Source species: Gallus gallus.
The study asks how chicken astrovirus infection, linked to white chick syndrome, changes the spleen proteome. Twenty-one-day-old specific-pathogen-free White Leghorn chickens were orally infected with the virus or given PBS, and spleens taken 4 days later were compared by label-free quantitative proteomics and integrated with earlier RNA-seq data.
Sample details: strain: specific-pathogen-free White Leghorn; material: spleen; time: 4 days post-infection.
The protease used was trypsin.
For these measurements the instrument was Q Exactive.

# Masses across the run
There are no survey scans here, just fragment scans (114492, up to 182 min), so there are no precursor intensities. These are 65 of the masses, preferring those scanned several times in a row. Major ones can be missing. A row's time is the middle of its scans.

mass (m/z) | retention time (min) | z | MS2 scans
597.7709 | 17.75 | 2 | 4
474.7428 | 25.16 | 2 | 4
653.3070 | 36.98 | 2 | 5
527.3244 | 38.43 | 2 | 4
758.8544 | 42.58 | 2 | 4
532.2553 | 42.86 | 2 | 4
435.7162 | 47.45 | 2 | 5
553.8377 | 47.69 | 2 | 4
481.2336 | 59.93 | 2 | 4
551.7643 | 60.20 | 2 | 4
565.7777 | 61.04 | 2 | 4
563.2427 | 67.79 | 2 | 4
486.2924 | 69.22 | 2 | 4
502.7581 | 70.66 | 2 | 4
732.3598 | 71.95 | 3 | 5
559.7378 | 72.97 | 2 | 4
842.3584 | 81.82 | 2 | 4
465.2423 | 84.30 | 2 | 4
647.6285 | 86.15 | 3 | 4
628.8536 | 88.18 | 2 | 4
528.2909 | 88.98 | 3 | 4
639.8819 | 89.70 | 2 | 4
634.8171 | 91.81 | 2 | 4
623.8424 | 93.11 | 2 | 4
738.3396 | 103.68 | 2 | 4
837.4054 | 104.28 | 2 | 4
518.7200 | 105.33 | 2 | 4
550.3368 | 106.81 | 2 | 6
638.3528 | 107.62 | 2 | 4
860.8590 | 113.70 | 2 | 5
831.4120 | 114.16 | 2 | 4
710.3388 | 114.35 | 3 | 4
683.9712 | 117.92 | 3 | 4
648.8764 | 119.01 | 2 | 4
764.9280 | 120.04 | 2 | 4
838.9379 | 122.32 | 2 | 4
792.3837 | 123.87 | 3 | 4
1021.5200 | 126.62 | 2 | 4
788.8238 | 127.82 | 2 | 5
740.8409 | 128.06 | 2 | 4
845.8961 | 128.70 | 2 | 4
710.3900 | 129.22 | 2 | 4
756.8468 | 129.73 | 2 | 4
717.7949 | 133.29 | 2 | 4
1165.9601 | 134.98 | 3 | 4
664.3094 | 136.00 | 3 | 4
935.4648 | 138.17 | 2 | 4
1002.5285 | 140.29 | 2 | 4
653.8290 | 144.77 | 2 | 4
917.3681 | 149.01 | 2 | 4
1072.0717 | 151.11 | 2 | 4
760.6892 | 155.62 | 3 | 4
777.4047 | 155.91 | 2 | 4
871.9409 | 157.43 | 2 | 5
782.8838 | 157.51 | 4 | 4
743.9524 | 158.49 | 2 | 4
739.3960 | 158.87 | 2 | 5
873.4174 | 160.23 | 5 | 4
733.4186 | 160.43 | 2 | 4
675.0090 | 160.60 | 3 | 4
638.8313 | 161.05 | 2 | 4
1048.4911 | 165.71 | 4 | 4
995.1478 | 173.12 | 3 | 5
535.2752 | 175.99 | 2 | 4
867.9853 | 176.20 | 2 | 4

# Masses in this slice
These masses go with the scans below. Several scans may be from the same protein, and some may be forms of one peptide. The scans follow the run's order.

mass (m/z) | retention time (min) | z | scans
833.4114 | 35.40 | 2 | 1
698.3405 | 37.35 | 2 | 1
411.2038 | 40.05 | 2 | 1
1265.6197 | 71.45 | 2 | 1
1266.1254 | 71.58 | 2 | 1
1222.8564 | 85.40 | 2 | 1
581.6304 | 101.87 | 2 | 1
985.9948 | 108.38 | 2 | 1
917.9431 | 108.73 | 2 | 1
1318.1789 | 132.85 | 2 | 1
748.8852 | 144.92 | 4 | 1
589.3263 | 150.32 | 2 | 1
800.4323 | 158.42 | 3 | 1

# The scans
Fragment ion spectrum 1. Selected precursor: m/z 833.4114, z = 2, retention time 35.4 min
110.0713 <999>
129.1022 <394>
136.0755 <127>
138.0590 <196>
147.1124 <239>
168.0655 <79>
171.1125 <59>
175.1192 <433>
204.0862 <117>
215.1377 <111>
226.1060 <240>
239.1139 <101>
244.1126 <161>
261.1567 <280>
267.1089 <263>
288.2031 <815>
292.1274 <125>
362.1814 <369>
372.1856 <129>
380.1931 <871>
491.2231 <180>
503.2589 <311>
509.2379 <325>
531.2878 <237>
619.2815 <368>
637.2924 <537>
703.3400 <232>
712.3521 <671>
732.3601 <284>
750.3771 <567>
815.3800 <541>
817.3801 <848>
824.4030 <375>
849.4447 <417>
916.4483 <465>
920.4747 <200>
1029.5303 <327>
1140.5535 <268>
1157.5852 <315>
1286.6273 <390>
What it could be:
1. ELHEQLVAQDNQNK (confidence 0.99)
Ions assigned: 110.0713 (immonium H), 129.1022 (y1-18), 147.1124 (y1), 171.1125 (int VA), 215.1377 (a2), 239.1139 (int HE-28), 261.1567 (y2), 267.1089 (int HE), 362.1814 (b3-18), 372.1856 (y3-17), 380.1931 (b3), 491.2231 (b4-18), 503.2589 (y4), 509.2379 (b4), 619.2815 (b5-18), 637.2924 (b5), 703.3400 (b12^2), 712.3521 (y12^2), 732.3601 (b6-18), 750.3771 (b6), 817.3801 (y7), 824.4030 (parent-18^2), 849.4447 (b7), 916.4483 (y8), 920.4747 (b8), 1029.5303 (y9), 1140.5535 (y10-17), 1157.5852 (y10), 1286.6273 (y11)

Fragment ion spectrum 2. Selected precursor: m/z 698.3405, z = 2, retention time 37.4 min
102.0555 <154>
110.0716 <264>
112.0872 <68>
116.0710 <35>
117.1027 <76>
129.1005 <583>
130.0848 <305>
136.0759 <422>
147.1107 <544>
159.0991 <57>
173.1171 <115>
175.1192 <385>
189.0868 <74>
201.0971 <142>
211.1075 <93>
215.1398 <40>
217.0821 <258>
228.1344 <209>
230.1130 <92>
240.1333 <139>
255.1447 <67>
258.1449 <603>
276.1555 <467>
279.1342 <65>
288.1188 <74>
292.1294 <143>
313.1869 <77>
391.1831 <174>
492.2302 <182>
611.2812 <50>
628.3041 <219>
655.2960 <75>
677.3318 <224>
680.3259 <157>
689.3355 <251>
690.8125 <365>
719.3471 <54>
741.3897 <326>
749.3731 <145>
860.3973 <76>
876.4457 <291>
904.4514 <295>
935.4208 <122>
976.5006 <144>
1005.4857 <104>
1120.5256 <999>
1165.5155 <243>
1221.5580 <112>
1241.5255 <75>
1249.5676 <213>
What it could be:
1. LNRDELYTDEK (confidence 0.99)
Ions assigned: 102.0555 (immonium E), 112.0872 (immonium R-17), 129.1005 (y1-18), 130.0848 (y1-17), 136.0759 (immonium Y), 147.1107 (y1), 189.0868 (int TD-28), 211.1075 (b2-17), 217.0821 (int TD), 228.1344 (b2), 258.1449 (y2-18), 276.1555 (y2), 391.1831 (y3), 492.2302 (y4), 611.2812 (b5-17), 628.3041 (b5), 655.2960 (y5), 689.3355 (parent-18^2), 741.3897 (b6), 904.4514 (b7), 1120.5256 (b9), 1249.5676 (b10)

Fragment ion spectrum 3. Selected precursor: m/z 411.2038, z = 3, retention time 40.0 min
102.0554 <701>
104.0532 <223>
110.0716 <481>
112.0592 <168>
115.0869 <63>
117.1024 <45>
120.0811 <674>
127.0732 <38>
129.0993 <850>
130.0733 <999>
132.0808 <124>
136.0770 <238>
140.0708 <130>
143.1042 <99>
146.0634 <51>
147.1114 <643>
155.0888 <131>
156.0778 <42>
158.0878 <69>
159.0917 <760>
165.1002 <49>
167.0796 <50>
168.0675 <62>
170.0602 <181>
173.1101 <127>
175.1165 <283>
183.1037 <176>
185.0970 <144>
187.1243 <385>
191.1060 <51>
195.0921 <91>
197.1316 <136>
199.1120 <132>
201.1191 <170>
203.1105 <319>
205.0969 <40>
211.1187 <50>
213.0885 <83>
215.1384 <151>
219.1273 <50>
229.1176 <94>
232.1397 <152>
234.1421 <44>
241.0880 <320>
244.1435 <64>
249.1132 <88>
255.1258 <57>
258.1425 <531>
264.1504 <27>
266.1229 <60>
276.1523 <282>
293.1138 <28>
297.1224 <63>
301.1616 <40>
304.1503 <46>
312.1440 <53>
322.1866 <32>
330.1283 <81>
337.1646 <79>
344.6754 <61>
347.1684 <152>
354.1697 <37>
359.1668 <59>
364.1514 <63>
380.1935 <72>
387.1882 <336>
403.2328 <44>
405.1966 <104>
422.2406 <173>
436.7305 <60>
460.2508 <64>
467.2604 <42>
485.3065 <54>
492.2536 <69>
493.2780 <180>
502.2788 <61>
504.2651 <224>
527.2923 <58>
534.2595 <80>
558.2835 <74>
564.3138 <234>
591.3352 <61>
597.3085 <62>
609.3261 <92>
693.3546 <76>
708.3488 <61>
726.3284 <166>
What it could be:
1. TEELAHQFEK (confidence 0.65)
Ions assigned: 102.0554 (immonium E), 110.0716 (immonium H), 120.0811 (immonium F), 147.1114 (y1), 203.1105 (y3-18^2), 213.0885 (b2-18), 258.1425 (y2-18), 276.1523 (y2), 322.1866 (int LAH), 344.6754 (y5^2), 380.1935 (y6^2), 405.1966 (b7^2), 436.7305 (y7^2), 492.2536 (y8-18^2), 534.2595 (y4-17)

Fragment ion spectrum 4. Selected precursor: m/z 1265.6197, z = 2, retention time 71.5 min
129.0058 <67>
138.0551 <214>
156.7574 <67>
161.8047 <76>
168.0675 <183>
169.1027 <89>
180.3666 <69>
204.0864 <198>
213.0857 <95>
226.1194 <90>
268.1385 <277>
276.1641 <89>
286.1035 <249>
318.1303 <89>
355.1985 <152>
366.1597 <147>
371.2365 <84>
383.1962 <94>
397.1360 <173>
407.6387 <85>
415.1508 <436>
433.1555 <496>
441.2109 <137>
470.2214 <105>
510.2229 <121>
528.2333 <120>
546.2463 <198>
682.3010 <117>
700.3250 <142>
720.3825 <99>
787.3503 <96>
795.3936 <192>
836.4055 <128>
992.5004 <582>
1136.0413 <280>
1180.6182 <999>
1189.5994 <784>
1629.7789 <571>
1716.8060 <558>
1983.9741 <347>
What it could be:
1. DSTEIPAVSPQSQPASVDSSTAVQK with an M+1 precursor (confidence 0.90)
Ions assigned: 226.1194 (int PQ), 286.1035 (b3-18), 415.1508 (b4-18), 433.1555 (b4), 470.2214 (int PASVD), 528.2333 (b5-18), 546.2463 (b5), 720.3825 (y7), 795.3936 (b8-18), 992.5004 (y20^2), 1189.5994 (y12), 1629.7789 (y16), 1716.8060 (y17), 1983.9741 (y20)

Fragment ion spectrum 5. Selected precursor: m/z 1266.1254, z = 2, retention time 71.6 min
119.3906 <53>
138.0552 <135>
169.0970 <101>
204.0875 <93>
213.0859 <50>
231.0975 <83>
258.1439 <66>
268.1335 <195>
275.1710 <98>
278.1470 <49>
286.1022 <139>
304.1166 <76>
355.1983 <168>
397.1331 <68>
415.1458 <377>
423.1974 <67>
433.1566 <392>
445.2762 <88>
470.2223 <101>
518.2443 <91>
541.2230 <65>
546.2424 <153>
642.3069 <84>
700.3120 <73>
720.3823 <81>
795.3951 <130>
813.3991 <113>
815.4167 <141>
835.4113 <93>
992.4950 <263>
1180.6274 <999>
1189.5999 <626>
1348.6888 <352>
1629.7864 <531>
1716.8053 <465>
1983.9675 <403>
What it could be:
1. DSTEIPAVSPQSQPASVDSSTAVQK with an M+2 precursor (confidence 0.90)
Ions assigned: 169.0970 (int PA), 213.0859 (int TE-18), 231.0975 (int TE), 258.1439 (y2-17), 275.1710 (y2), 286.1022 (b3-18), 304.1166 (b3), 355.1983 (int PAVS), 415.1458 (b4-18), 433.1566 (b4), 445.2762 (y4), 470.2223 (int PASVD), 518.2443 (a5), 546.2424 (b5), 720.3823 (y7), 795.3951 (b8-18), 813.3991 (b8), 815.4167 (y16^2), 835.4113 (y8), 992.4950 (y20^2), 1189.5999 (y12), 1629.7864 (y16), 1983.9675 (y20)

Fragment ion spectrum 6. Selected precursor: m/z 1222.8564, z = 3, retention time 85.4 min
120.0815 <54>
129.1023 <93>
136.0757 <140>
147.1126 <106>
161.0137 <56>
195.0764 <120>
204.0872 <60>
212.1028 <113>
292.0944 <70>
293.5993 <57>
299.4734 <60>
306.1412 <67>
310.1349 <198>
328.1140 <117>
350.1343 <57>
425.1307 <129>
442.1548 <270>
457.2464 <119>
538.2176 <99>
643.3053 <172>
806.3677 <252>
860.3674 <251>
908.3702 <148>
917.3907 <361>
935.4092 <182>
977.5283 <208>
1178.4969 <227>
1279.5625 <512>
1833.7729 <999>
What it could be: unassigned

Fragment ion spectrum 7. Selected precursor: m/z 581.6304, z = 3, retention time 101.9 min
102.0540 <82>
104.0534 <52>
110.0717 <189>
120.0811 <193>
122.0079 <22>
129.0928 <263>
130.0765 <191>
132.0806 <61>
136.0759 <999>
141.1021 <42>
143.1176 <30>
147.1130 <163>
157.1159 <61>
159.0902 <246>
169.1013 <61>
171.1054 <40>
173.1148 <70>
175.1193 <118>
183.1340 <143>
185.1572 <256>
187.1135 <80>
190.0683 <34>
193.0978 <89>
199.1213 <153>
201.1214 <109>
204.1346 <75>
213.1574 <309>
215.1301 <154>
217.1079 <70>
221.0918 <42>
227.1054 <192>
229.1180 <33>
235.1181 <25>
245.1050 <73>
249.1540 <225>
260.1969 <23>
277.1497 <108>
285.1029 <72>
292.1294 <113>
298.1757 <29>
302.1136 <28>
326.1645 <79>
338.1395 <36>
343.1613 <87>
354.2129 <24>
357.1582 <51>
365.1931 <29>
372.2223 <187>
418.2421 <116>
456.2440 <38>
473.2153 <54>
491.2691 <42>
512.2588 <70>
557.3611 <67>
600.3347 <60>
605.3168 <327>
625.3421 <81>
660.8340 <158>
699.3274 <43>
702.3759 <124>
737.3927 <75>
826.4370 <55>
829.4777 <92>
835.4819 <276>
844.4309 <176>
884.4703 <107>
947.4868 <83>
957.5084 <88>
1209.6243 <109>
What it could be:
1. AGYLEPEVFHLNPEK (confidence 0.90)
Ions assigned: 102.0540 (immonium E), 110.0717 (immonium H), 120.0811 (immonium F), 136.0759 (immonium Y), 147.1130 (y1), 292.1294 (b3), 365.1931 (int HLN), 512.2588 (int FHLN), 600.3347 (y5), 605.3168 (y10^2), 660.8340 (y11-18^2), 737.3927 (y6), 884.4703 (y7), 1209.6243 (y10)

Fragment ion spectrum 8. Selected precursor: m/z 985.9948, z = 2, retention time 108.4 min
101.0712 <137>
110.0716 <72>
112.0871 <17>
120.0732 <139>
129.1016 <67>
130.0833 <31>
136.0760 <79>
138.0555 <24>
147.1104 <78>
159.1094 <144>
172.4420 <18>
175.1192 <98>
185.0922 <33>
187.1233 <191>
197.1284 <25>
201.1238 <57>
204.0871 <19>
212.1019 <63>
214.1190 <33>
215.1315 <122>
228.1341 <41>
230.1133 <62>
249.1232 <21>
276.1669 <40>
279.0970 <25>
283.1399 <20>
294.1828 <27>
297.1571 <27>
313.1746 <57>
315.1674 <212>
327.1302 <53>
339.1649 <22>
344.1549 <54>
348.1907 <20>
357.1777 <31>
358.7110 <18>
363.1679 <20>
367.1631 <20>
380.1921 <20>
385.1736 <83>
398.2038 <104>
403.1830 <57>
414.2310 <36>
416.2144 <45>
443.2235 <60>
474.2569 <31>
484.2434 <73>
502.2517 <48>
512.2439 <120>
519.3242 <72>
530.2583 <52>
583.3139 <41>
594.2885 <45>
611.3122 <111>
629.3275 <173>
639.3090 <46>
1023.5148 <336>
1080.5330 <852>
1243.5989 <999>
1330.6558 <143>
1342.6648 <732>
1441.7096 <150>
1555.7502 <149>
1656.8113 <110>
What it could be:
1. SVQTNVVYGPSSLSEFTR (confidence 0.99)
Ions assigned: 101.0712 (immonium Q), 112.0871 (immonium R-17), 136.0760 (immonium Y), 175.1192 (y1), 185.0922 (int PS), 201.1238 (int SL), 212.1019 (int QT-18), 214.1190 (int NV), 228.1341 (int VQ), 230.1133 (int QT), 249.1232 (int FT), 276.1669 (y2), 297.1571 (b3-18), 315.1674 (b3), 344.1549 (int QTN), 398.2038 (b4-18), 416.2144 (b4), 443.2235 (int VQTN), 512.2439 (b5-18), 530.2583 (b5), 611.3122 (b6-18), 629.3275 (b6), 639.3090 (y5), 1023.5148 (y9), 1080.5330 (y10), 1243.5989 (y11), 1342.6648 (y12), 1656.8113 (y15)

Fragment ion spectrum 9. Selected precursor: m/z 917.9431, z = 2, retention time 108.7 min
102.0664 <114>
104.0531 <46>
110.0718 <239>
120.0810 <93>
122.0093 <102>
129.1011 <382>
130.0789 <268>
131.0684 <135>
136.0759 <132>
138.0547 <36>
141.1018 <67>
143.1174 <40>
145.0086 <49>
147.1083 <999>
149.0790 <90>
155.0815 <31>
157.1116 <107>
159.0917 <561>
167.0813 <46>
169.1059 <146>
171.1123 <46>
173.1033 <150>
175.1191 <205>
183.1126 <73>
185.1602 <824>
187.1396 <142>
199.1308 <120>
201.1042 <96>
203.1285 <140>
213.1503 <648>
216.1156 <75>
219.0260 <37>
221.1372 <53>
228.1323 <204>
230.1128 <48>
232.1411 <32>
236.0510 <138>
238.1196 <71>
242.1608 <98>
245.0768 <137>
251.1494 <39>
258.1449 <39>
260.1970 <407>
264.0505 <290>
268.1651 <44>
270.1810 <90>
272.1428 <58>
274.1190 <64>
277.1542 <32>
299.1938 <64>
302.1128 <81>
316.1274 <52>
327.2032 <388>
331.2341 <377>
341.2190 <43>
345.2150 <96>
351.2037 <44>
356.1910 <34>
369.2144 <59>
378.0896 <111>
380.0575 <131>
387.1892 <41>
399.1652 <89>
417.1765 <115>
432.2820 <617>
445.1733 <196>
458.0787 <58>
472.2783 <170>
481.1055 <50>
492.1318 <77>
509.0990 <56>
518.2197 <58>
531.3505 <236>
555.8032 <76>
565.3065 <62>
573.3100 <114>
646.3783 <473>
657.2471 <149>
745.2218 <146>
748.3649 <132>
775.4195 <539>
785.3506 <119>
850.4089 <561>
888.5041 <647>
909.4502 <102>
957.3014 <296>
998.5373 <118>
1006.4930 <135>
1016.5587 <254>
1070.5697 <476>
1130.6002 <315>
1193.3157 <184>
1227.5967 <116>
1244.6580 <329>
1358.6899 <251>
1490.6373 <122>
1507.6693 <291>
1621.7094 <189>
What it could be:
1. VLNC[Methylthio]NNNQLEDVTALK with an M+1 precursor (confidence 0.99)
Ions assigned: 129.1011 (y1-18), 260.1970 (y2), 327.2032 (b3), 331.2341 (y3), 356.1910 (int NQL), 378.0896 (int NC[Methylthio]N), 387.1892 (int DVTA), 432.2820 (y4), 492.1318 (int NC[Methylthio]NN), 531.3505 (y5), 646.3783 (y6), 775.4195 (y7), 888.5041 (y8), 1016.5587 (y9), 1130.6002 (y10), 1244.6580 (y11), 1358.6899 (y12)

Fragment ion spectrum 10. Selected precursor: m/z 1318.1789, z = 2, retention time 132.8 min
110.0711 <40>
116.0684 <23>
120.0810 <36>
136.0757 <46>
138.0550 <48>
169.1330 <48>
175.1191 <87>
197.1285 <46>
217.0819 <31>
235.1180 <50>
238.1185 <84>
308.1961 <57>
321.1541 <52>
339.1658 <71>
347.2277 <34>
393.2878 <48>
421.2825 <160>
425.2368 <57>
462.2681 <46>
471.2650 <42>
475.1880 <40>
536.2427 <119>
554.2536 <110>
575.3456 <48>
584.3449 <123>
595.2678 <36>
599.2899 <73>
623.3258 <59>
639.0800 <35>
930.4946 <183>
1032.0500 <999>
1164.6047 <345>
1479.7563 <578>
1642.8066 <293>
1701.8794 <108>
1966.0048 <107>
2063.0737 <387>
What it could be: no reliable match

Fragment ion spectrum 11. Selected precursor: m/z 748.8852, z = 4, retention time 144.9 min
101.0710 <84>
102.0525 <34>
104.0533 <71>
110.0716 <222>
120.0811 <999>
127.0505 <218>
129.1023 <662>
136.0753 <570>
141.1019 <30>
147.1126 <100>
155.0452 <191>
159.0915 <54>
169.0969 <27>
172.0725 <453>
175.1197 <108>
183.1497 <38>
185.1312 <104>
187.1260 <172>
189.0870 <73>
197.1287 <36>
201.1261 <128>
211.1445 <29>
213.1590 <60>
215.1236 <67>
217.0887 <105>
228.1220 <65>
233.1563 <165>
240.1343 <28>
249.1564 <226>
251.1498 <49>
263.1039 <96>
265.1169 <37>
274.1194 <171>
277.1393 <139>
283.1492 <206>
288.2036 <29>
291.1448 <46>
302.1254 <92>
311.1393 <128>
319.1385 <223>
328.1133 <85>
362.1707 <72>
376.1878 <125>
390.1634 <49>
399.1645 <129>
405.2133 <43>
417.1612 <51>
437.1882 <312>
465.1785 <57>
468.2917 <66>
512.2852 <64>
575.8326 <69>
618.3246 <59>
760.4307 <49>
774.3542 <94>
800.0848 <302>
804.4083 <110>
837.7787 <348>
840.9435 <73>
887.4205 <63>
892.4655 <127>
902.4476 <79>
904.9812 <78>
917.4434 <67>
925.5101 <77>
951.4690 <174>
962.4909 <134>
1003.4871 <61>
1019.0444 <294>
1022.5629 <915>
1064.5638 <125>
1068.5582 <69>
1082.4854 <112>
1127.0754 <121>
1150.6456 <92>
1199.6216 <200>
What it could be:
1. GNFYIFDVLDKDGNMLKPSEIQAHLK (confidence 0.99)
Ions assigned: 101.0710 (immonium Q), 104.0533 (immonium M), 110.0716 (immonium H), 120.0811 (immonium F), 129.1023 (y1-18), 136.0753 (immonium Y), 147.1126 (y1), 155.0452 (b2-17), 172.0725 (b2), 213.1590 (int VL), 251.1498 (int HL), 263.1039 (int FD), 291.1448 (a3), 311.1393 (int FY), 319.1385 (b3), 362.1707 (int FDV), 376.1878 (int IFD), 465.1785 (b4-17), 468.2917 (y4), 575.8326 (y10^2), 800.0848 (y21^3), 837.7787 (y22^3), 840.9435 (y15^2), 904.9812 (y16^2), 925.5101 (y8), 962.4909 (y17^2), 1019.0444 (y18^2), 1022.5629 (y9), 1150.6456 (y10), 1199.6216 (y21^2)

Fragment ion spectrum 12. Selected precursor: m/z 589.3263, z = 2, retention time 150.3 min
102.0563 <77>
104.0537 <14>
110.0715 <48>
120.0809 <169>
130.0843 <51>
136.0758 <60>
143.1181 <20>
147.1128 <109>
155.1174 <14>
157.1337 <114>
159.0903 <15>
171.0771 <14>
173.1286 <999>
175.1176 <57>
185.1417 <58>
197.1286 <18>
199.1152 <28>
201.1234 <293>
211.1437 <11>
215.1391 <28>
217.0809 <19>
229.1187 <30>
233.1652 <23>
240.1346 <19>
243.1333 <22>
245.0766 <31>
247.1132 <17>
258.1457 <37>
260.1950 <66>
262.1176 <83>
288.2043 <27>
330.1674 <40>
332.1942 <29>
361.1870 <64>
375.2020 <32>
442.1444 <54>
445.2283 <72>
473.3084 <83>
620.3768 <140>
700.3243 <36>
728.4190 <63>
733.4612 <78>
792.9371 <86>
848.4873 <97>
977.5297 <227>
What it could be:
1. SLEDIFNVLK (confidence 0.99)
Ions assigned: 102.0563 (immonium E), 120.0809 (immonium F), 130.0843 (y1-17), 147.1128 (y1), 173.1286 (a2), 201.1234 (b2), 215.1391 (int LE-28), 217.0809 (int ED-28), 229.1187 (int DI), 243.1333 (int LE), 245.0766 (int ED), 260.1950 (y2), 262.1176 (int FN), 330.1674 (b3), 361.1870 (int FNV), 375.2020 (int IFN), 473.3084 (y4), 620.3768 (y5), 733.4612 (y6), 848.4873 (y7), 977.5297 (y8)

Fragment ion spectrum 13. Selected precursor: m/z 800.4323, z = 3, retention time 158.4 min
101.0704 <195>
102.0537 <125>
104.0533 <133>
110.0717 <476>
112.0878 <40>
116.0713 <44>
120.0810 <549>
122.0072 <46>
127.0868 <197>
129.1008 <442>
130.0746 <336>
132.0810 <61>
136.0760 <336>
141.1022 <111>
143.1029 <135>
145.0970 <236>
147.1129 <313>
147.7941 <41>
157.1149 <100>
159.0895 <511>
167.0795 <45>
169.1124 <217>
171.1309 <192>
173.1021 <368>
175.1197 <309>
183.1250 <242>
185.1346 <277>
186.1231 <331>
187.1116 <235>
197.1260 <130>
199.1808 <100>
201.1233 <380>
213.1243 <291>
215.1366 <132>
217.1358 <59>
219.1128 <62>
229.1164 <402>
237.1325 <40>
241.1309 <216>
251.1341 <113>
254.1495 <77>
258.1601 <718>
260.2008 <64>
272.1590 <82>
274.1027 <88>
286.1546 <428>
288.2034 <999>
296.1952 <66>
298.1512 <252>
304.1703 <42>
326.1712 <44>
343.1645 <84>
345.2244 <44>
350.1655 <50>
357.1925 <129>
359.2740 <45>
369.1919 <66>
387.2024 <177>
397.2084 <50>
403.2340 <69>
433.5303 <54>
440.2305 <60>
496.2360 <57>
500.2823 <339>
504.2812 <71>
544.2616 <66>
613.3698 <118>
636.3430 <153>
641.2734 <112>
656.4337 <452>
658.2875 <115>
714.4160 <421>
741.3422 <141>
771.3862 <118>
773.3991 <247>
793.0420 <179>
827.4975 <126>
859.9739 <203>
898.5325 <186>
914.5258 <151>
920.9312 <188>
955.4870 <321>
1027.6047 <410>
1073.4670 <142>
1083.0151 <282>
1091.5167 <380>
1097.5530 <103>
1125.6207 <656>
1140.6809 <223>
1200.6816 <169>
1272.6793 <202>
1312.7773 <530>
What it could be:
1. LDLSDNLLDKFPNSLTLPDLR (confidence 0.99)
Ions assigned: 112.0878 (immonium R-17), 120.0810 (immonium F), 175.1197 (y1), 201.1233 (a2), 229.1164 (b2), 288.2034 (y2), 326.1712 (int LPD), 403.2340 (y3), 500.2823 (y4), 504.2812 (int LDKF), 544.2616 (b5), 613.3698 (y5), 641.2734 (b6-17), 714.4160 (y6), 771.3862 (b7), 827.4975 (y7), 914.5258 (y8), 1125.6207 (y10), 1272.6793 (y11)

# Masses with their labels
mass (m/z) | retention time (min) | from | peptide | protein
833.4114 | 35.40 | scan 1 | ELHEQLVAQDNQNK | CPT2
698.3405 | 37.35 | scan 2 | LNRDELYTDEK | CPT2
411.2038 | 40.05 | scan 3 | TEELAHQFEK (uncertain) | CPT2, if the peptide is right
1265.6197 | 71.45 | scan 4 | DSTEIPAVSPQSQPASVDSSTAVQK with an M+1 precursor | CPT2
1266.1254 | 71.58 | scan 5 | DSTEIPAVSPQSQPASVDSSTAVQK with an M+2 precursor | CPT2
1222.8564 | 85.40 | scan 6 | not assigned | -
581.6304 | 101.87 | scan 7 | AGYLEPEVFHLNPEK | CPT2
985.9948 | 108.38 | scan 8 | SVQTNVVYGPSSLSEFTR | LRWD1
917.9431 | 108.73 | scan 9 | VLNC[Methylthio]NNNQLEDVTALK with an M+1 precursor | LRWD1
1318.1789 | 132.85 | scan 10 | not assigned | -
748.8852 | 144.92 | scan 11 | GNFYIFDVLDKDGNMLKPSEIQAHLK | CPT2
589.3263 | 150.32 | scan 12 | SLEDIFNVLK | CPT2
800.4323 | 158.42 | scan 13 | LDLSDNLLDKFPNSLTLPDLR | LRWD1

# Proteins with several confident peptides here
- Scans 1, 2, 4, 5, 7, 11 and 12: 6 peptides of Carnitine O-palmitoyltransferase 2, mitochondrial (CPT2, A0A8V1A689). These scans cover residues 88-101, 162-176, 223-233, 243-268, 384-408 and 637-646 of its 652 residues. Scan 3 may belong here too.
- Scans 8, 9 and 13: 3 peptides of Leucine-rich repeat and WD repeat-containing protein 1 (LRWD1, A0A8V1AHE4). These scans cover residues 220-256 and 345-362 of its 917 residues.